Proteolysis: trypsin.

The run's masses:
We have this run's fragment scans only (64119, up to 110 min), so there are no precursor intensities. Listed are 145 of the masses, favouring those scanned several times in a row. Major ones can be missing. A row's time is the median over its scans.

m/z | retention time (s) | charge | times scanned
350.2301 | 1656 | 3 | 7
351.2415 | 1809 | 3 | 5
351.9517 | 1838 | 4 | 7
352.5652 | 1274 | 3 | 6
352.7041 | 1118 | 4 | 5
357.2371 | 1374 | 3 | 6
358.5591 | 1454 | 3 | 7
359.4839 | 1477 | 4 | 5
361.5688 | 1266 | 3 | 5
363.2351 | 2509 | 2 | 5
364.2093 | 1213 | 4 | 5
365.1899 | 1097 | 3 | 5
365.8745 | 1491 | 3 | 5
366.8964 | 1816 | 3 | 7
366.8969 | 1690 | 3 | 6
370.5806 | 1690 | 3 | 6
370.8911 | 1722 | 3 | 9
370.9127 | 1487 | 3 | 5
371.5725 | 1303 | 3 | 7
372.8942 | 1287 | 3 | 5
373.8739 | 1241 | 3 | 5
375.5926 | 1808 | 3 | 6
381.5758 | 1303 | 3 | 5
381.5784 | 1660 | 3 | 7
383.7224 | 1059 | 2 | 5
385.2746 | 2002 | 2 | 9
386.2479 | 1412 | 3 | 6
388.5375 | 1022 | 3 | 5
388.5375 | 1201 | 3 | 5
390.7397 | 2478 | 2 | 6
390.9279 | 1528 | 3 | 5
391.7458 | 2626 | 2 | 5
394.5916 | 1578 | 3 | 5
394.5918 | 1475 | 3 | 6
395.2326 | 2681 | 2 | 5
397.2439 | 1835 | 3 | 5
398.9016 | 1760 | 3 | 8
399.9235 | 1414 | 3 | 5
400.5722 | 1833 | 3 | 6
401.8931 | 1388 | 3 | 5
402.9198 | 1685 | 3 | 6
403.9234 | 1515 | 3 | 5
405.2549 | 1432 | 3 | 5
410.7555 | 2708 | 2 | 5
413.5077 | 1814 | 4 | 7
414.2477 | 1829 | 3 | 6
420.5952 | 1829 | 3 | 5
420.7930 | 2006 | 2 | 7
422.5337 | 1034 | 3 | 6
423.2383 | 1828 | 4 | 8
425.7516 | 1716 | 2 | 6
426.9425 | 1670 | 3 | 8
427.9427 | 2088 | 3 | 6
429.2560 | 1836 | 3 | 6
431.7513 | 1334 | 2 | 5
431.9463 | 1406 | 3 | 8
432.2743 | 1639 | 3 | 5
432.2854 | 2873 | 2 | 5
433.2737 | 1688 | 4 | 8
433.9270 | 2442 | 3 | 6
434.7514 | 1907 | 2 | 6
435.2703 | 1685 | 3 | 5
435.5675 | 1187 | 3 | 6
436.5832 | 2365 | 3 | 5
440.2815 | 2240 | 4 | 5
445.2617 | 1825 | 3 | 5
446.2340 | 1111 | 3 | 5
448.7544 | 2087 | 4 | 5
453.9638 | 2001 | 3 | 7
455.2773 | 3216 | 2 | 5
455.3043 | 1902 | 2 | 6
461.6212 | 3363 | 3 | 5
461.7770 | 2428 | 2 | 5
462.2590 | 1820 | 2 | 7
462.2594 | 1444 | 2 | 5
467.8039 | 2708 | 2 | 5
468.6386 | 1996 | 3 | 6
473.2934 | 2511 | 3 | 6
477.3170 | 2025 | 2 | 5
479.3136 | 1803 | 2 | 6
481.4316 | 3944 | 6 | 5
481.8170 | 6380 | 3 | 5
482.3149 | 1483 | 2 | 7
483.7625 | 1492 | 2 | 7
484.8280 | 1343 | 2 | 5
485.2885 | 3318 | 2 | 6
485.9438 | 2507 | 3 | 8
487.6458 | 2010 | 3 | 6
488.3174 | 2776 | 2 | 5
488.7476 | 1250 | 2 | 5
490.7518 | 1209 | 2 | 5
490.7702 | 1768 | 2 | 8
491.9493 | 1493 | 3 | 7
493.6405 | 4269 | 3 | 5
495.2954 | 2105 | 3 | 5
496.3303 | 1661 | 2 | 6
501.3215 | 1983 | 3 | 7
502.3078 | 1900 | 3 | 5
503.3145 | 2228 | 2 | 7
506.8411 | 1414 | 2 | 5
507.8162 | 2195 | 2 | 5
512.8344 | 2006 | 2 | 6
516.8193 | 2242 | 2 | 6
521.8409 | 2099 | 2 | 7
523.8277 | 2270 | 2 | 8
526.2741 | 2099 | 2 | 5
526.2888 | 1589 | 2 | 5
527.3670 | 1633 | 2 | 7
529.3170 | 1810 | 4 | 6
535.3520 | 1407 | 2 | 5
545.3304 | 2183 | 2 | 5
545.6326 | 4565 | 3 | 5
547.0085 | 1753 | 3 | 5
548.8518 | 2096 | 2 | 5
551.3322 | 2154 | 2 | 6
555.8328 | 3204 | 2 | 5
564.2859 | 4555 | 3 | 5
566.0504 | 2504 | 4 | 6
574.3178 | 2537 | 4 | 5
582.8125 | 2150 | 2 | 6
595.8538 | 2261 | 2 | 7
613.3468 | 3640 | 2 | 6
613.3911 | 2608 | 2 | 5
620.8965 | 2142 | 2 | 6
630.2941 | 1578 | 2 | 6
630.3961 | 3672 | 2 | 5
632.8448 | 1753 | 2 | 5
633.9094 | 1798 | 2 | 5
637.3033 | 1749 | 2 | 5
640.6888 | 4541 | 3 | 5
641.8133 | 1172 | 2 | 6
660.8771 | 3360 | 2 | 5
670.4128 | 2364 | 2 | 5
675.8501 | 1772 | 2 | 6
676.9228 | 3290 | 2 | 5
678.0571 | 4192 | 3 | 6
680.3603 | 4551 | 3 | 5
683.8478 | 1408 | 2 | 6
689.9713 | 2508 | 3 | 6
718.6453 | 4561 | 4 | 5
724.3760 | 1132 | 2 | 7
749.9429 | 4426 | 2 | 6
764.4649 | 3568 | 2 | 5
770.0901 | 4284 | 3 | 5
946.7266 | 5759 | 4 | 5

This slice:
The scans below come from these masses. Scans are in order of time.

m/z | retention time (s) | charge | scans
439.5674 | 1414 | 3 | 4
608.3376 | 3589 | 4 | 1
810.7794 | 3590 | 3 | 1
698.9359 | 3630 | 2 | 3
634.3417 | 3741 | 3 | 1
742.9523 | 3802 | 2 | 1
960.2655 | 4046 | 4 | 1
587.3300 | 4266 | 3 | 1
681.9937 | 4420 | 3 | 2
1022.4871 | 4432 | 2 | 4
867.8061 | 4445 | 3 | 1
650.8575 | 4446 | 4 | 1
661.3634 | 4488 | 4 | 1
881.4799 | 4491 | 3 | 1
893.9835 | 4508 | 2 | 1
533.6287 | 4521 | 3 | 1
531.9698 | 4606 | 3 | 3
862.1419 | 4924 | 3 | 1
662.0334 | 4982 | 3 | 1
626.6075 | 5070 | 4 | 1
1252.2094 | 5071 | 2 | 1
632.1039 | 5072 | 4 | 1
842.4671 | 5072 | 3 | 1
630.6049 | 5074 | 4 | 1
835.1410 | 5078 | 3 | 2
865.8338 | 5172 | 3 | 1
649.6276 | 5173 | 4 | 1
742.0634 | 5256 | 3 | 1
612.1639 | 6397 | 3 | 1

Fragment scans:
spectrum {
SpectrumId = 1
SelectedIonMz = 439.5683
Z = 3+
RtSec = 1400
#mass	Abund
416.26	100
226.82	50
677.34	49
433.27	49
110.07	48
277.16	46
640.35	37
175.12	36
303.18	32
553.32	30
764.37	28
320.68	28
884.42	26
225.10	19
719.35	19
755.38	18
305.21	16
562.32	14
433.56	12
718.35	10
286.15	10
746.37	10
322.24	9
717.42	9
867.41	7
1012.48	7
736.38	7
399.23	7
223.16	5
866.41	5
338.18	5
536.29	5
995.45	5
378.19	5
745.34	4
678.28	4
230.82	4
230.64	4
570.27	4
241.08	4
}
Best candidate: (+304.21)-QEDSHLQR
Reliability: 99%
Peak assignments:
- imm(H), 110.07
- y1, 175.12
- internal SH, 225.10
- y4 2+, 277.16
- y2-NH3, 286.15
- y2, 303.18
- cleaved tag, 305.21
- y5 2+, 320.68
- internal SHL, 338.18
- y6 2+, 378.19
- y3-NH3, 399.23
- y3, 416.26
- b1, 433.27
- parent-H2O 3+, 433.56
- y4-NH3, 536.29
- y4, 553.32
- b2, 562.32
- y5, 640.35
- b3, 677.34
- a4, 736.38
- b4-H2O, 746.37
- y6, 755.38
- b4, 764.37
- y7-H2O, 866.41
- y7, 884.42

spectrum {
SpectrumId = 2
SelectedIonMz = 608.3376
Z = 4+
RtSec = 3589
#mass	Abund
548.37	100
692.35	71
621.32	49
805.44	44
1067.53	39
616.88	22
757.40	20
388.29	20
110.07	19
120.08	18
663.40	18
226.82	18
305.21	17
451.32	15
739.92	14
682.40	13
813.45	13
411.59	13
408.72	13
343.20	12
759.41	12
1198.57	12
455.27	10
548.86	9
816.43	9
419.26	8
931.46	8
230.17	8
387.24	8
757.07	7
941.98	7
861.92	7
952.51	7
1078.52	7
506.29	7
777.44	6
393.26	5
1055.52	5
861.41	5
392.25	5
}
Best candidate: (+304.21)-NSDALFDMHK(+304.21)DPK(+304.21)
Reliability: 99%
Peak assignments:
- imm(H), 110.07
- imm(F), 120.08
- cleaved tag, 305.21
- y5 3+, 411.59
- b1, 419.26
- y1, 451.32
- y6 3+, 455.27
- b2, 506.29
- y2, 548.37
- y5 2+, 616.88
- b3, 621.32
- y3, 663.40
- y6 2+, 682.40
- b4, 692.35
- y7 2+, 739.92
- a5, 777.44
- b5, 805.44
- y8 2+, 813.45
- internal DMHK(+304.21), 816.43
- b11 2+, 941.98
- b6, 952.51
- b7, 1067.53
- b8, 1198.57

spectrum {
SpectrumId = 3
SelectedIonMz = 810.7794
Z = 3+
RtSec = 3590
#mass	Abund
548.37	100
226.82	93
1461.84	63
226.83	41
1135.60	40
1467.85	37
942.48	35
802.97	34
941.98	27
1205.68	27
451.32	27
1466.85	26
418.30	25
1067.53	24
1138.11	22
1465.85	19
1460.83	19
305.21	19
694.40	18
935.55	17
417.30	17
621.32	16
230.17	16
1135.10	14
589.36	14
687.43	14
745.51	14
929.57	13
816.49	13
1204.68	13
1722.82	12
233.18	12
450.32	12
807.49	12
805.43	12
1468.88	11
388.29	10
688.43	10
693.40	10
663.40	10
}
The same neutral mass as scan 2, at another charge and at about the same time. The peaks in common include that scan's b3, b5, b7, b11 2+, y1, y2 and y3.
Best candidate: (+304.21)-NSDALFDMHK(+304.21)DPK(+304.21)
Reliability: 99%
Peak assignments:
- cleaved tag, 305.21
- y1, 451.32
- y2, 548.37
- b3, 621.32
- y3, 663.40
- b5, 805.43
- b11 2+, 941.98
- b11 2+ M+1, 942.48
- b7, 1067.53
- y7-H2O, 1460.83

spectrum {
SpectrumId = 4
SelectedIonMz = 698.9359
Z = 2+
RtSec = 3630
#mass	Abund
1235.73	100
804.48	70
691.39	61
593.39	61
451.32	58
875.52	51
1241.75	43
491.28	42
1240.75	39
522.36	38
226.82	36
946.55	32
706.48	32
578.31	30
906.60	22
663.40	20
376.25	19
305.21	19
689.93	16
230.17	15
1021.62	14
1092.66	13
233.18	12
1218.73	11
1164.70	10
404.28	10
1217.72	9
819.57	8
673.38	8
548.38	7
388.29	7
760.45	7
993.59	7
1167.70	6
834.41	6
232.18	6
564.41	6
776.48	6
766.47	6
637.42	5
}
Best candidate: (+304.21)-ADSLIAAK(+304.21)
Reliability: 99%
Peak assignments:
- cleaved tag, 305.21
- b1, 376.25
- y1, 451.32
- b2, 491.28
- y2, 522.36
- b3, 578.31
- y3, 593.39
- a4, 663.40
- b4-H2O, 673.38
- parent-H2O 2+, 689.93
- b4, 691.39
- y4, 706.48
- a5, 776.48
- b5, 804.48
- y5, 819.57
- b6, 875.52
- y6, 906.60
- b7, 946.55
- y7, 1021.62

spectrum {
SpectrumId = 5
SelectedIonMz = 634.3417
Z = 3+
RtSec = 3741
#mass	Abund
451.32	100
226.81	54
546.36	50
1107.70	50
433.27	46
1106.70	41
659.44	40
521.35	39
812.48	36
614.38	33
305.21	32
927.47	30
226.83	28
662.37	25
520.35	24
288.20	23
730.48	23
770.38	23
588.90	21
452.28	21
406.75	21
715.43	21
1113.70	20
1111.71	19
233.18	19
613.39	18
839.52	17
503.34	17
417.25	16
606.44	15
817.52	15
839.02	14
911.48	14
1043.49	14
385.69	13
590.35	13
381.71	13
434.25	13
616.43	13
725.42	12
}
Best candidate: (+304.21)-QLIAQSWHTDEIR
Reliability: 99%
Peak assignments:
- y2, 288.20
- cleaved tag, 305.21
- y6 2+, 385.69
- y3, 417.25
- b1, 433.27
- b2, 546.36
- b3, 659.44
- b4, 730.48
- y6, 770.38
- y8, 1043.49

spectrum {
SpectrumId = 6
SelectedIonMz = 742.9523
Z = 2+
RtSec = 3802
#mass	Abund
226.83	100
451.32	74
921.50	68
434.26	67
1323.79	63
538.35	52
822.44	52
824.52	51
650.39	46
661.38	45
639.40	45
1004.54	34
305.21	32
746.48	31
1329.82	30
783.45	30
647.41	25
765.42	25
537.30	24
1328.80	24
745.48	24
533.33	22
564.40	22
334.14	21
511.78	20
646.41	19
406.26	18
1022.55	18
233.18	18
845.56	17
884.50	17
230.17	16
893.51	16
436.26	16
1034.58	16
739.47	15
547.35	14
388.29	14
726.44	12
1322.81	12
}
Best candidate: (+304.21)-EINPYLK(+304.21)
Reliability: 95%
Peak assignments:
- cleaved tag, 305.21
- a1, 406.26
- b1, 434.26
- y1, 451.32
- b2, 547.35
- y2, 564.40
- b3, 661.38
- y4, 824.52
- b5, 921.50
- b6, 1034.58

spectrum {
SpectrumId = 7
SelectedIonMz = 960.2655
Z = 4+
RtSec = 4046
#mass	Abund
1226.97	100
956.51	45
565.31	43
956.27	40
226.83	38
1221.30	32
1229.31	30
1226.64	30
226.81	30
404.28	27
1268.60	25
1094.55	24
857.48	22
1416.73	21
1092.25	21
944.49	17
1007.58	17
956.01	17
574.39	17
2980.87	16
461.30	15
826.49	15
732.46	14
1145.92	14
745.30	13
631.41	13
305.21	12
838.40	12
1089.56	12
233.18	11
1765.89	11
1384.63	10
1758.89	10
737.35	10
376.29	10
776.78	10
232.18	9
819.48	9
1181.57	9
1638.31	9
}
Best candidate: (+304.21)-VGIGTFQPK(+304.21)DEK(+304.21)NQDSTELTGDINYR
Reliability: 90%
Peak assignments:
- cleaved tag, 305.21
- a1, 376.29
- b1, 404.28
- b2, 461.30
- y4, 565.31
- b3, 574.39
- b4, 631.41
- b5, 732.46
- y6, 737.35
- b10 2+, 826.49
- y7, 838.40
- b15 3+, 857.48
- y19 3+, 944.49
- parent-NH3 4+, 956.01
- parent-NH3 4+ M+1, 956.27
- parent-NH3 4+ M+2, 956.51
- b7, 1007.58
- y10, 1181.57
- y11, 1268.60

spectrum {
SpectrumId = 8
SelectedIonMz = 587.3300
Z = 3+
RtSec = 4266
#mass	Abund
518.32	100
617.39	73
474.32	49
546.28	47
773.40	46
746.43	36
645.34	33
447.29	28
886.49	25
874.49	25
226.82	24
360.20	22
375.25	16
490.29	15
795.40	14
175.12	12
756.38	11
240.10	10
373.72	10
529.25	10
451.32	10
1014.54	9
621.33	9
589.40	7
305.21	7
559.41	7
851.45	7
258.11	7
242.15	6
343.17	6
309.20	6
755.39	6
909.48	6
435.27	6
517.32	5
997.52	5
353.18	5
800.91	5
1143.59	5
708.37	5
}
Best candidate: (+304.21)-AAAVEQLQVWGQR
Reliability: 99%
Peak assignments:
- y1, 175.12
- internal EQ-H2O, 240.10
- internal QL, 242.15
- internal EQ, 258.11
- cleaved tag, 305.21
- y3-NH3, 343.17
- y3, 360.20
- b2, 447.29
- b3, 518.32
- y4-NH3, 529.25
- y4, 546.28
- a4, 589.40
- b4, 617.39
- y5, 645.34
- b5, 746.43
- y6-NH3, 756.38
- y6, 773.40
- b6, 874.49
- y7, 886.49
- y8-NH3, 997.52
- y8, 1014.54
- y9, 1143.59
Probably mixed in: (+304.21)-QGMTQISTGDLFR, charge 3, m/z 586.64; its peaks: y3 435.27, b2 490.29, b3 621.33, y6 708.37, y7 795.40

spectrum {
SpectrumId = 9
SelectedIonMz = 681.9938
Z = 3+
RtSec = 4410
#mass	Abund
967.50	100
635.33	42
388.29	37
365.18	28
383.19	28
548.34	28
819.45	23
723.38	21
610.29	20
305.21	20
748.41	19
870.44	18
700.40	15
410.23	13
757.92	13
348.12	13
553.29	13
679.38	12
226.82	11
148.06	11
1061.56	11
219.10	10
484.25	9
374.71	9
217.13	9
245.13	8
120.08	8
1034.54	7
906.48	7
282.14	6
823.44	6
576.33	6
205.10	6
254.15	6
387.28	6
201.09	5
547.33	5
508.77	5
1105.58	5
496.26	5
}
Best candidate: (+304.21)-SQDLASQAEESFVEAE
Reliability: 99%
Peak assignments:
- imm(F), 120.08
- y1, 148.06
- y2-H2O, 201.09
- y2, 219.10
- cleaved tag, 305.21
- b3, 635.33
- b4, 748.41
- b5, 819.45
- b6, 906.48
- b7, 1034.54
- b8, 1105.58

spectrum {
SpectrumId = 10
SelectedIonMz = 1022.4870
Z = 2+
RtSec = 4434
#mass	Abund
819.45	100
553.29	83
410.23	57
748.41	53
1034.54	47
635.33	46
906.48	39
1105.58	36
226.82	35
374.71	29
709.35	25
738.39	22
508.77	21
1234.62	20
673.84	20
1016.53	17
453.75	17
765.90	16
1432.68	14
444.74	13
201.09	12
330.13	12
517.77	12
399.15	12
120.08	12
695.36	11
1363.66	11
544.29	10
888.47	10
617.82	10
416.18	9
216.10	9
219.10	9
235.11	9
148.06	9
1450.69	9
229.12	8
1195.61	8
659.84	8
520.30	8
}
The same neutral mass as scan 9, in a different charge state and at about the same time. Shared peaks include scan 9's b3, b4, b5, b6, b7, b8, y1 and y2.
Best candidate: (+304.21)-SQDLASQAEESFVEAE
Reliability: 99%
Peak assignments:
- imm(F), 120.08
- y1, 148.06
- y2-H2O, 201.09
- internal SQ, 216.10
- y2, 219.10
- internal DL, 229.12
- internal SF, 235.11
- y3-H2O, 330.13
- internal SQAE, 416.18
- b2, 520.30
- b3, 635.33
- b4, 748.41
- b5, 819.45
- b6-H2O, 888.47
- b6, 906.48
- b7-H2O, 1016.53
- b7, 1034.54
- b8, 1105.58
- b9, 1234.62
- b10, 1363.66
- b11-H2O, 1432.68
- b11, 1450.69

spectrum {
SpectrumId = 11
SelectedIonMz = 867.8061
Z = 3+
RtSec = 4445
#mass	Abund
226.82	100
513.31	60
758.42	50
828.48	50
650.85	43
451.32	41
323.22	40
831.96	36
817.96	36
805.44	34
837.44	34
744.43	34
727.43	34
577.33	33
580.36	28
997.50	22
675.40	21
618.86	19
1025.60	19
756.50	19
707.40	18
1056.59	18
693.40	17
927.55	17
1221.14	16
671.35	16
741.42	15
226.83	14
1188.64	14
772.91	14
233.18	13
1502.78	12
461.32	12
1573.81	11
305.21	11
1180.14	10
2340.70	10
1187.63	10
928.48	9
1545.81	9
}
Best candidate: (+304.21)-RPVVPGDQM(+15.99)IMEVTFEK(+304.21) as its M+1 isotope
Reliability: 99%
Peak assignments:
- cleaved tag, 305.21
- y1, 451.32
- b1, 461.32
- b7 2+, 513.31
- b8 2+, 577.33
- y2, 580.36
- b9 2+, 650.85
- b10 2+, 707.40
- y3, 727.43
- b4, 756.50
- b11 2+, 772.91
- y4, 828.48
- b12 2+, 837.44
- y5, 927.55
- b7, 1025.60
- y6, 1056.59
- y7, 1187.63
- y7 M+1, 1188.64

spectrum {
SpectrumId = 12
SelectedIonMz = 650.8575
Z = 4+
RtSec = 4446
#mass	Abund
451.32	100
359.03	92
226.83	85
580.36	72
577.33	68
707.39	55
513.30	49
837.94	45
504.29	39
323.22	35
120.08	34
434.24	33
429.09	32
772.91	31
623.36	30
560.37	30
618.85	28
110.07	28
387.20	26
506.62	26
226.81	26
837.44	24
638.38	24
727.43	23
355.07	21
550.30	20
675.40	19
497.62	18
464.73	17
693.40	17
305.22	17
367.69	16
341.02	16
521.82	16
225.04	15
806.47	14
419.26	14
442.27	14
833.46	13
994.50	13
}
Best candidate: (+304.21)-RPVVPGDQM(+15.99)IMEVTFEK(+304.21)
Reliability: 90%
Competing matches: (+304.21)-RPVVPGDQMIM(+15.99)EVTFEK(+304.21) (prob. 5%)
Peak assignments (best match):
- imm(F), 120.08
- cleaved tag, 305.22
- y1, 451.32
- b7 2+, 513.30
- b8 2+, 577.33
- y2, 580.36
- b10 2+, 707.39
- y3, 727.43
- b11 2+, 772.91
- b12 2+, 837.44
- b12 2+ M+1, 837.94

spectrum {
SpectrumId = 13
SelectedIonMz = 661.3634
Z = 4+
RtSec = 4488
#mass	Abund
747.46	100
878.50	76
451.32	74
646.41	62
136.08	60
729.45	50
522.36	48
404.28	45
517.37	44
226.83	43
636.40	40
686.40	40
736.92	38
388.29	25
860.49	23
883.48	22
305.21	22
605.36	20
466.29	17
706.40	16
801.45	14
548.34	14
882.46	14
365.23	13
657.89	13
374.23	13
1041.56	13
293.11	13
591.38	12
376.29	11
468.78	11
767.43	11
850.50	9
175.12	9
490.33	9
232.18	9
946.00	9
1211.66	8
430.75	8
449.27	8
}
Best candidate: (+304.21)-VIETMYETGK(+304.21)DMNAK(+304.21)
Reliability: 99%
Peak assignments:
- imm(Y), 136.08
- internal YE, 293.11
- cleaved tag, 305.21
- a1, 376.29
- b1, 404.28
- y1, 451.32
- internal GK(+304.21), 490.33
- b2, 517.37
- y2, 522.36
- internal TGK(+304.21), 591.38
- internal GK(+304.21)D, 605.36
- y3, 636.40
- b3, 646.41
- y6 2+, 657.89
- y7 2+, 686.40
- internal TGK(+304.21)D, 706.40
- b4-H2O, 729.45
- y8 2+, 736.92
- b4, 747.46
- y4, 767.43
- y9 2+, 801.45
- a5, 850.50
- b5-H2O, 860.49
- b5, 878.50
- y5, 882.46
- b6, 1041.56

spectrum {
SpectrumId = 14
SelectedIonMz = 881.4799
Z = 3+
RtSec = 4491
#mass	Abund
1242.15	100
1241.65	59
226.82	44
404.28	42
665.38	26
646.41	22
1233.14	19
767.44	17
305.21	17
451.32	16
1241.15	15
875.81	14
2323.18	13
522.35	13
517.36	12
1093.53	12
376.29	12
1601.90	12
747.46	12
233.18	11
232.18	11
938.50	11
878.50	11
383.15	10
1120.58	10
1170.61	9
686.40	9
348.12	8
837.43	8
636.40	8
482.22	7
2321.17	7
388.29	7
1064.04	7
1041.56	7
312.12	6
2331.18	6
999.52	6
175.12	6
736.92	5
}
The same neutral mass as scan 13, in a different charge state and at about the same time. Shared peaks include that scan's b5, b6, y1, y2, y3, y4, y7 2+ and y8 2+.
Best candidate: (+304.21)-VIETMYETGK(+304.21)DMNAK(+304.21)
Reliability: 99%
Peak assignments:
- cleaved tag, 305.21
- a1, 376.29
- b1, 404.28
- y1, 451.32
- b2, 517.36
- y2, 522.35
- y3, 636.40
- b3, 646.41
- y7 2+, 686.40
- y8 2+, 736.92
- b4, 747.46
- y4, 767.44
- parent-NH3 3+, 875.81
- b5, 878.50
- b11 2+, 938.50
- b6, 1041.56
- b7, 1170.61

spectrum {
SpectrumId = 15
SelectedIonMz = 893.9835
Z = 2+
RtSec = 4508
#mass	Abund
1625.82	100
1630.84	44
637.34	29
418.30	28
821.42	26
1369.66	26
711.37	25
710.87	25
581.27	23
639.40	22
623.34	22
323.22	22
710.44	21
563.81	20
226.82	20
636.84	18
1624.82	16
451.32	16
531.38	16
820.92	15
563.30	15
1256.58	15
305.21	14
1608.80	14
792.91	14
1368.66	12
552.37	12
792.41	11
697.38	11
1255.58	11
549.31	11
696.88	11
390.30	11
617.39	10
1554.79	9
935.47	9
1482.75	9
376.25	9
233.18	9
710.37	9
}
Best candidate: (+304.21)-ALQIYVVDQYDR
Reliability: 70%
Peak assignments:
- cleaved tag, 305.21
- b1, 376.25
- y4, 581.27
- b3, 617.39

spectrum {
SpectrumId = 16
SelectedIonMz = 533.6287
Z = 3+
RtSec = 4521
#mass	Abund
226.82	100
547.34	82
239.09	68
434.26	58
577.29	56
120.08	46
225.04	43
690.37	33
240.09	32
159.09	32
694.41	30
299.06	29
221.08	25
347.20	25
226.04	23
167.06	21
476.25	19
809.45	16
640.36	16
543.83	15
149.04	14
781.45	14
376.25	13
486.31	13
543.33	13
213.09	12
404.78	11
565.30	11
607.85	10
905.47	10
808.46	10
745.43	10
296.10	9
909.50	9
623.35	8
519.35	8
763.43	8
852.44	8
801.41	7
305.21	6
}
Best candidate: (+304.21)-EIFSQLTEATR
Reliability: 99%
Peak assignments:
- imm(F), 120.08
- cleaved tag, 305.21
- y3, 347.20
- b1, 434.26
- y4, 476.25
- a2, 519.35
- b2, 547.34
- y5, 577.29
- y6, 690.37
- b3, 694.41
- b4-H2O, 763.43
- b4, 781.45
- y7-NH3, 801.41
- y8, 905.47
- b5, 909.50

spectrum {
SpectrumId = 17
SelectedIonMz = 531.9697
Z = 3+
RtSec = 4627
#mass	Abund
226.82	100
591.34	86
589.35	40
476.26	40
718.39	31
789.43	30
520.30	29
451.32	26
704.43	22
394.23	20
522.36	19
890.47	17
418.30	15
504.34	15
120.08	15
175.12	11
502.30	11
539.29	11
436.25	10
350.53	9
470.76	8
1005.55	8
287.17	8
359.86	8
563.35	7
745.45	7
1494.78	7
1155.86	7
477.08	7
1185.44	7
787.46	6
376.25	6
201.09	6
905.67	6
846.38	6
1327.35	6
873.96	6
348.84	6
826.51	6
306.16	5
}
Best candidate: (+304.21)-AGSALTAEIGLMR
Reliability: 99%
Peak assignments:
- y1, 175.12
- internal AE, 201.09
- y2, 306.16
- b1, 376.25
- y4, 476.26
- b3-H2O, 502.30
- b3, 520.30
- a4, 563.35
- y5, 589.35
- b4, 591.34
- b5, 704.43
- y6, 718.39
- b6-H2O, 787.46
- y7, 789.43
- y8, 890.47
- b8, 1005.55

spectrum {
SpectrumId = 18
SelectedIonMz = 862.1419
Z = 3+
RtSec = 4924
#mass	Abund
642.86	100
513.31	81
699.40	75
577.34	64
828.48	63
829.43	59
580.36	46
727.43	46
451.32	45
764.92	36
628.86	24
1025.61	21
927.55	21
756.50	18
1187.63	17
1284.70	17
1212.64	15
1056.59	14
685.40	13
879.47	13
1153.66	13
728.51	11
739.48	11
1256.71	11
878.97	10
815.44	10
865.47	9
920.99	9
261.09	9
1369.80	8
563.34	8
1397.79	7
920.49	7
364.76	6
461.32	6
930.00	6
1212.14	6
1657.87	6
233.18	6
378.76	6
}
Against scan 12, the neutral mass is about 16.00 Da lighter. Shared peaks include that scan's b7 2+, b8 2+, y1, y2 and y3. Moved by the same mass, divided by the ion's charge: scan 12's b10 2+ to 699.40, b11 2+ to 764.92, b12 2+ to 829.43.
Best candidate: (+304.21)-RPVVPGDQMIMEVTFEK(+304.21)
Reliability: 99%
Peak assignments:
- internal ME, 261.09
- b4 2+, 378.76
- y1, 451.32
- b1, 461.32
- b7 2+, 513.31
- y2-NH3, 563.34
- b8 2+, 577.34
- y2, 580.36
- b9 2+, 642.86
- b10 2+, 699.40
- y3, 727.43
- a4, 728.51
- b4-NH3, 739.48
- b4, 756.50
- b11 2+, 764.92
- y4, 828.48
- b12 2+, 829.43
- b13 2+, 878.97
- b13 2+ M+1, 879.47
- b14-H2O 2+, 920.49
- b14-NH3 2+, 920.99
- y5, 927.55
- b7, 1025.61
- y6, 1056.59
- b8, 1153.66
- y7, 1187.63
- a9, 1256.71
- b9, 1284.70
- a10, 1369.80
- b10, 1397.79
- b12, 1657.87

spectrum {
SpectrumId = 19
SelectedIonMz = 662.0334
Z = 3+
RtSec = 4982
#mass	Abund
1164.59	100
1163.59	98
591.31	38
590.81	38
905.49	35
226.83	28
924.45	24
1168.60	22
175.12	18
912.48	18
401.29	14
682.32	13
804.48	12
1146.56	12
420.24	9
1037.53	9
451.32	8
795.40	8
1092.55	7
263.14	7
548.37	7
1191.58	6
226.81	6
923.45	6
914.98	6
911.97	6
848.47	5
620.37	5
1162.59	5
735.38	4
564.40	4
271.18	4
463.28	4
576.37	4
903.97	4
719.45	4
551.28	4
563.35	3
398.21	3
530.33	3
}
Best candidate: (+304.21)-GTLIDLRDETLFMR
Reliability: 40%
Peak assignments:
- y1, 175.12
- b2, 463.28
- a3, 548.37
- b3, 576.37
- y9 2+, 590.81
- y9 2+ M+1, 591.31
- b5, 804.48
- b13 2+, 905.49
- y9-H2O, 1162.59
- y9-NH3, 1163.59
- y9-NH3 M+1, 1164.59
Probably mixed in: (+304.21)-DMMIEILR, charge 2, m/z 662.87; its peaks: y3 401.29, y4 530.33, b2 551.28, b3 682.32, b4 795.40, b5 924.45, b6 1037.53

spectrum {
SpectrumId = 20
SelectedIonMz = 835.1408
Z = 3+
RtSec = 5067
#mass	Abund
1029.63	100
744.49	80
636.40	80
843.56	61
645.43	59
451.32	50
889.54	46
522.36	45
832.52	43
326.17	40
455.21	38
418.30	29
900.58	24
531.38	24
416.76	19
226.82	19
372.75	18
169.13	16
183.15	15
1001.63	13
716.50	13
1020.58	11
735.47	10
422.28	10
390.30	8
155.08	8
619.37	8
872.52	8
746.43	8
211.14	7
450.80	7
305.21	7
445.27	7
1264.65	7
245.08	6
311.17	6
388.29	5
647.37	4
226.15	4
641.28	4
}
Best candidate: (+304.21)-IINVVGEPIDEMGPVNAK(+304.21)
Reliability: 99%
Peak assignments:
- internal GP, 155.08
- internal PI-CO, 183.15
- internal PI, 211.14
- internal DE, 245.08
- cleaved tag, 305.21
- internal PVN, 311.17
- internal PID, 326.17
- a1, 390.30
- y5 2+, 416.76
- b1, 418.30
- y6 2+, 445.27
- y1, 451.32
- internal EPID, 455.21
- y2, 522.36
- b2, 531.38
- y3-NH3, 619.37
- y3, 636.40
- b3, 645.43
- a4, 716.50
- y4, 735.47
- b4, 744.49
- y5, 832.52
- b5, 843.56
- y6-NH3, 872.52
- y6, 889.54
- b6, 900.58
- a7, 1001.63
- y7, 1020.58
- b7, 1029.63
- y9, 1264.65

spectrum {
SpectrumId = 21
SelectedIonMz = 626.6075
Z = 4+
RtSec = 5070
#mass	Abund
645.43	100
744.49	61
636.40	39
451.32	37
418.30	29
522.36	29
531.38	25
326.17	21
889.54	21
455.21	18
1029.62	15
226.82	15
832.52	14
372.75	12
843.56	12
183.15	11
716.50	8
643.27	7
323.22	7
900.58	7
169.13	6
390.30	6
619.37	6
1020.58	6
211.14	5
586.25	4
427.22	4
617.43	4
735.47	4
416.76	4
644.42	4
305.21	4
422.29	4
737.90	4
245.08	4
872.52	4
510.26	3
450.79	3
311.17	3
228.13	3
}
The same neutral mass as scan 20, at another charge and at about the same time. The peaks in common include scan 20's y1, y2, y3, y4, y5, y5 2+, y6 and y7.
Best candidate: (+304.21)-IINVVGEPIDEMGPVNAK(+304.21)
Reliability: 99%
Peak assignments:
- internal PI-CO, 183.15
- internal PI, 211.14
- internal IN, 228.13
- internal DE, 245.08
- cleaved tag, 305.21
- internal PVN, 311.17
- internal PID, 326.17
- a1, 390.30
- y5 2+, 416.76
- b1, 418.30
- y1, 451.32
- internal EPID, 455.21
- y2, 522.36
- b2, 531.38
- internal PIDEM, 586.25
- a3, 617.43
- y3-NH3, 619.37
- y3, 636.40
- internal PIDEMG, 643.27
- b3, 645.43
- a4, 716.50
- y4, 735.47
- y11 2+, 737.90
- b4, 744.49
- y5, 832.52
- b5, 843.56
- y6-NH3, 872.52
- y6, 889.54
- b6, 900.58
- y7, 1020.58
- b7, 1029.62

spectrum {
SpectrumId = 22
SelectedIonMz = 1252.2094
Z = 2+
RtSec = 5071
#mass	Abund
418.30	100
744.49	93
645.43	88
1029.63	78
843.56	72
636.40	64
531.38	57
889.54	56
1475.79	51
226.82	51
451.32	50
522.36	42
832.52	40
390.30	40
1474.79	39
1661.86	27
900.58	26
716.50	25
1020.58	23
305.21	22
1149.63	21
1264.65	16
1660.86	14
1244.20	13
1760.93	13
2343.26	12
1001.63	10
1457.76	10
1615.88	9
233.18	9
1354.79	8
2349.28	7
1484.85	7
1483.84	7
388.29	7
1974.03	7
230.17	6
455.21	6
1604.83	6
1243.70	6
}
The same neutral mass as scan 21, in a different charge state and at about the same time. The peaks in common include that scan's b6, b7, y1, y2, y3, y5, y6 and y7.
Best candidate: (+304.21)-IINVVGEPIDEMGPVNAK(+304.21)
Reliability: 99%
Peak assignments:
- cleaved tag, 305.21
- a1, 390.30
- b1, 418.30
- y1, 451.32
- internal EPID, 455.21
- y2, 522.36
- b2, 531.38
- y3, 636.40
- b3, 645.43
- a4, 716.50
- b4, 744.49
- y5, 832.52
- b5, 843.56
- y6, 889.54
- b6, 900.58
- a7, 1001.63
- y7, 1020.58
- b7, 1029.63
- y8, 1149.63
- parent-NH3 2+, 1243.70
- parent-NH3 2+ M+1, 1244.20
- y9, 1264.65
- b10, 1354.79
- y11-NH3, 1457.76
- y11, 1474.79
- y11 M+1, 1475.79
- b11, 1483.84
- b11 M+1, 1484.85
- y13, 1660.86
- y13 M+1, 1661.86

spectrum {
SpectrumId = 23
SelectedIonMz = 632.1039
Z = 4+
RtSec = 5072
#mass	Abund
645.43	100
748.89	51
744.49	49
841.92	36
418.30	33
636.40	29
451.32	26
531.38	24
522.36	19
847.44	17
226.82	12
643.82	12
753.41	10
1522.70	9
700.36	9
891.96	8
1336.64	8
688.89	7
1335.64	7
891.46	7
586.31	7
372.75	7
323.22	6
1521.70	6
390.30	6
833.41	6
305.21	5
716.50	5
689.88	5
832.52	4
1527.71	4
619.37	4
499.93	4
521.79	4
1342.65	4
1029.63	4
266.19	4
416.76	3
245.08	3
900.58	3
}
Relative to scan 22, this peptide measures about 21.98 Da heavier. Shared peaks include scan 22's b3, b4, b6, b7, y1, y2, y3 and y5.
Best candidate: (+304.21)-IINVVGEPIDEMGPVNAK(+304.21) and a sodium ion in place of a proton (+21.982 Da), position not fixed by the fragments
Reliability: 90%
Peak assignments:
- cleaved tag, 305.21
- a1, 390.30
- y5 2+, 416.76
- b1, 418.30
- y1, 451.32
- y2, 522.36
- b2, 531.38
- y8 2+, 586.31
- y3-NH3, 619.37
- y3, 636.40
- y9 2+, 643.82
- b3, 645.43
- y10 2+, 700.36
- a4, 716.50
- b4, 744.49
- y11 2+, 748.89
- y5, 832.52
- y13-NH3 2+, 833.41
- y13 2+, 841.92
- y14 2+, 891.46
- y14 2+ M+1, 891.96
- b6, 900.58
- b7, 1029.63

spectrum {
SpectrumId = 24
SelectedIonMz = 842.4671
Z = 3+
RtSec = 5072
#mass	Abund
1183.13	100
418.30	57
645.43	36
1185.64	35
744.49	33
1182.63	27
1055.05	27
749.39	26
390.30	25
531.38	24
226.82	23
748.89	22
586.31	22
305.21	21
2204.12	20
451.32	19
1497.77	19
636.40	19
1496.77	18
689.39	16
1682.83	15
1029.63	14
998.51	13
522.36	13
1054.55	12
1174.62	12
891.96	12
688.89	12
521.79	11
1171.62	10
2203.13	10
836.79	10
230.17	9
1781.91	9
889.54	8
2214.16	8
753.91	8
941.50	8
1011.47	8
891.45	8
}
Same neutral mass as scan 23, at another charge and at about the same time. Recurring here: that scan's b4, b7, y1, y2, y3, y8 2+, y11 2+ and y14 2+.
Best candidate: (+304.21)-IINVVGEPIDEMGPVNAK(+304.21) with a sodium ion in place of a proton (+21.982 Da); the site is not settled
Reliability: 90%
Peak assignments:
- cleaved tag, 305.21
- a1, 390.30
- b1, 418.30
- y1, 451.32
- y2, 522.36
- b2, 531.38
- y8 2+, 586.31
- y3, 636.40
- b3, 645.43
- b4, 744.49
- y11 2+, 748.89
- y11 2+ M+1, 749.39
- parent-NH3 3+, 836.79
- y6, 889.54
- y14 2+, 891.45
- y14 2+ M+1, 891.96
- b7, 1029.63
- y17 2+, 1054.55
- y17 2+ M+1, 1055.05
- y8, 1171.62
- y11, 1496.77
- y11 M+1, 1497.77
- y13, 1682.83
- y14, 1781.91

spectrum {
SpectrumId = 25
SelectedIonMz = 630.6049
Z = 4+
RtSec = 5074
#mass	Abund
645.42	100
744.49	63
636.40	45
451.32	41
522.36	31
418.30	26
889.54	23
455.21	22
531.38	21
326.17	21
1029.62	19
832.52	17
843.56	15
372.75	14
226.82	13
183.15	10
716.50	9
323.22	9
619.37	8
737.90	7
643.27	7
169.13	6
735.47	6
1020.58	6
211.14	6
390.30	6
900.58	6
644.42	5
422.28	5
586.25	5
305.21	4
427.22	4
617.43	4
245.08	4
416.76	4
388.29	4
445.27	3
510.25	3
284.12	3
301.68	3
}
Relative to scan 22, this peptide measures about 15.99 Da heavier. The peaks in common include that scan's b5, b6, b7, y1, y2, y3, y5 and y6.
Best candidate: (+304.21)-IINVVGEPIDEM(+15.99)GPVNAK(+304.21)
Reliability: 99%
Peak assignments:
- internal PI-CO, 183.15
- internal PI, 211.14
- internal DE, 245.08
- internal GEP, 284.12
- cleaved tag, 305.21
- internal PID, 326.17
- a1, 390.30
- y5 2+, 416.76
- b1, 418.30
- y6 2+, 445.27
- y1, 451.32
- internal EPID, 455.21
- y2, 522.36
- b2, 531.38
- a3, 617.43
- y3-NH3, 619.37
- y3, 636.40
- b3, 645.42
- a4, 716.50
- y4, 735.47
- b4, 744.49
- y5, 832.52
- b5, 843.56
- y6, 889.54
- b6, 900.58
- b7, 1029.62

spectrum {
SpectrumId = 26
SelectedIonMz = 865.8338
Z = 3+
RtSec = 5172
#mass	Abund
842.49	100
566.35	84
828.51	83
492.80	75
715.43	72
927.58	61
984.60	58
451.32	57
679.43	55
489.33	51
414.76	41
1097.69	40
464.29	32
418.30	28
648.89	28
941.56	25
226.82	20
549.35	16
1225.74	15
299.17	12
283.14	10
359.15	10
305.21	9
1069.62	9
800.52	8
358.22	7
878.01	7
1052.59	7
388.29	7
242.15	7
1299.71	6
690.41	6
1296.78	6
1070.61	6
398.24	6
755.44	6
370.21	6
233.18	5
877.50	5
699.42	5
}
Best candidate: (+304.21)-IAPEIVGLQATEQVYIDK(+304.21)
Reliability: 99%
Peak assignments:
- internal LQ, 242.15
- internal GLQ, 299.17
- cleaved tag, 305.21
- internal TEQ, 359.15
- internal GLQA, 370.21
- internal VGLQ, 398.24
- b1, 418.30
- y1, 451.32
- b2, 489.33
- y2, 566.35
- y3, 679.43
- b4, 715.43
- a5, 800.52
- b5, 828.51
- y4, 842.49
- b6, 927.58
- y5, 941.56
- b7, 984.60
- y6-NH3, 1052.59
- y6, 1069.62
- b8, 1097.69
- b9, 1225.74
- b10, 1296.78
- y8, 1299.71

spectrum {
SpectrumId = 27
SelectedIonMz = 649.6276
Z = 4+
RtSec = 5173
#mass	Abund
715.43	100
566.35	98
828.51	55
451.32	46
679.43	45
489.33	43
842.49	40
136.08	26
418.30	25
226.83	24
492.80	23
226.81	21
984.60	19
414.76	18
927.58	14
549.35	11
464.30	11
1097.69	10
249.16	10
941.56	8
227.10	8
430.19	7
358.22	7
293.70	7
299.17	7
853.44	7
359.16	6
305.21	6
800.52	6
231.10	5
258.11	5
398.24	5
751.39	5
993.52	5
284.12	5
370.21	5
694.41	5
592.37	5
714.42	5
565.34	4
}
Same neutral mass as scan 26, in a different charge state and at about the same time. Shared peaks include scan 26's b6, b7, b8, y1, y2, y3, y4 and y5.
Best candidate: (+304.21)-IAPEIVGLQATEQVYIDK(+304.21)
Reliability: 99%
Peak assignments:
- imm(Y), 136.08
- internal PE, 227.10
- internal TE, 231.10
- internal EQ, 258.11
- internal GLQ, 299.17
- cleaved tag, 305.21
- internal TEQ, 359.16
- internal GLQA, 370.21
- internal VGLQ, 398.24
- b1, 418.30
- internal QATE, 430.19
- y1, 451.32
- b2, 489.33
- y2, 566.35
- y3, 679.43
- b4, 715.43
- a5, 800.52
- b5, 828.51
- y4, 842.49
- b6, 927.58
- y5, 941.56
- b7, 984.60
- b8, 1097.69

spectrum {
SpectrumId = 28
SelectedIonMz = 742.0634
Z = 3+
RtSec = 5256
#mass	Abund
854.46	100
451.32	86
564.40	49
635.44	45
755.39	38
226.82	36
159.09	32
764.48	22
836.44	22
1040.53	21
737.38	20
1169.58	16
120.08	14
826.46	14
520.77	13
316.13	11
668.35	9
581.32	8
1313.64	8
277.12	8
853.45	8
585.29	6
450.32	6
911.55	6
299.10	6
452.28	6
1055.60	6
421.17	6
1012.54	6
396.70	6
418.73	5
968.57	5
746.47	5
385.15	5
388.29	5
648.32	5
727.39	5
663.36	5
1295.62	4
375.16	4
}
Best candidate: (+304.21)-FESSVWESGFEALK(+304.21)
Reliability: 99%
Peak assignments:
- imm(F), 120.08
- imm(W), 159.09
- internal FE, 277.12
- internal WE, 316.13
- internal ESGF, 421.17
- y1, 451.32
- b1, 452.28
- y2, 564.40
- b2, 581.32
- y3, 635.44
- b3, 668.35
- a4, 727.39
- b4-H2O, 737.38
- y4-H2O, 746.47
- b4, 755.39
- y4, 764.48
- a5, 826.46
- b5-H2O, 836.44
- b5, 854.46
- y5, 911.55
- y6, 968.57
- a6, 1012.54
- b6, 1040.53
- y7, 1055.60
- b7, 1169.58
- b9-H2O, 1295.62
- b9, 1313.64

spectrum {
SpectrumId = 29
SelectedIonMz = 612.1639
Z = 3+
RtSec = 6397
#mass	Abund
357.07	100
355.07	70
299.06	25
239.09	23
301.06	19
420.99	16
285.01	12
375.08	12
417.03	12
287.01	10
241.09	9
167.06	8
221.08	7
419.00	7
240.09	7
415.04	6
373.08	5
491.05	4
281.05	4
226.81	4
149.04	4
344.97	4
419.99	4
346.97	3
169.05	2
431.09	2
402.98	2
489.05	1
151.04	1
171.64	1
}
Best candidate: no reliable match

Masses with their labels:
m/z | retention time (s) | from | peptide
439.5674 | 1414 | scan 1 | (+304.21)-QEDSHLQR
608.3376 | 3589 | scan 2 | (+304.21)-NSDALFDMHK(+304.21)DPK(+304.21)
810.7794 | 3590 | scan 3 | (+304.21)-NSDALFDMHK(+304.21)DPK(+304.21)
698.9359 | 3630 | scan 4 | (+304.21)-ADSLIAAK(+304.21)
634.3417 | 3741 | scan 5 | (+304.21)-QLIAQSWHTDEIR
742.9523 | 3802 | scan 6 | (+304.21)-EINPYLK(+304.21)
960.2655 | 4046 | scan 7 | (+304.21)-VGIGTFQPK(+304.21)DEK(+304.21)NQDSTELTGDINYR
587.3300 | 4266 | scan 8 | (+304.21)-AAAVEQLQVWGQR
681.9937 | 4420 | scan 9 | (+304.21)-SQDLASQAEESFVEAE
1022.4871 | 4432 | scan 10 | (+304.21)-SQDLASQAEESFVEAE
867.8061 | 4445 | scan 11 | (+304.21)-RPVVPGDQM(+15.99)IMEVTFEK(+304.21) as its M+1 isotope
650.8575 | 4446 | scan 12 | (+304.21)-RPVVPGDQM(+15.99)IMEVTFEK(+304.21) (site uncertain)
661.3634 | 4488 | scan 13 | (+304.21)-VIETMYETGK(+304.21)DMNAK(+304.21)
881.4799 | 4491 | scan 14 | (+304.21)-VIETMYETGK(+304.21)DMNAK(+304.21)
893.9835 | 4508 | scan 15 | (+304.21)-ALQIYVVDQYDR (uncertain)
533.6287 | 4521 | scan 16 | (+304.21)-EIFSQLTEATR
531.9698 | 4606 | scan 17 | (+304.21)-AGSALTAEIGLMR
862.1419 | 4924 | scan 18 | (+304.21)-RPVVPGDQMIMEVTFEK(+304.21)
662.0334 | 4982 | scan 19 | (+304.21)-GTLIDLRDETLFMR (only a guess)
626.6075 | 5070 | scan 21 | (+304.21)-IINVVGEPIDEMGPVNAK(+304.21)
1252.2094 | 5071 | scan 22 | (+304.21)-IINVVGEPIDEMGPVNAK(+304.21)
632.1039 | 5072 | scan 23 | (+304.21)-IINVVGEPIDEMGPVNAK(+304.21) and a sodium ion in place of a proton (+21.982 Da), position not fixed by the fragments
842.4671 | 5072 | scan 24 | (+304.21)-IINVVGEPIDEMGPVNAK(+304.21) with a sodium ion in place of a proton (+21.982 Da) (unlocalised)
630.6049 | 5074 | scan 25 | (+304.21)-IINVVGEPIDEM(+15.99)GPVNAK(+304.21)
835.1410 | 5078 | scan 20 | (+304.21)-IINVVGEPIDEMGPVNAK(+304.21)
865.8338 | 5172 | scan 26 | (+304.21)-IAPEIVGLQATEQVYIDK(+304.21)
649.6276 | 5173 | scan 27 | (+304.21)-IAPEIVGLQATEQVYIDK(+304.21)
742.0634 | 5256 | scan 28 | (+304.21)-FESSVWESGFEALK(+304.21)
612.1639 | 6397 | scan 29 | unknown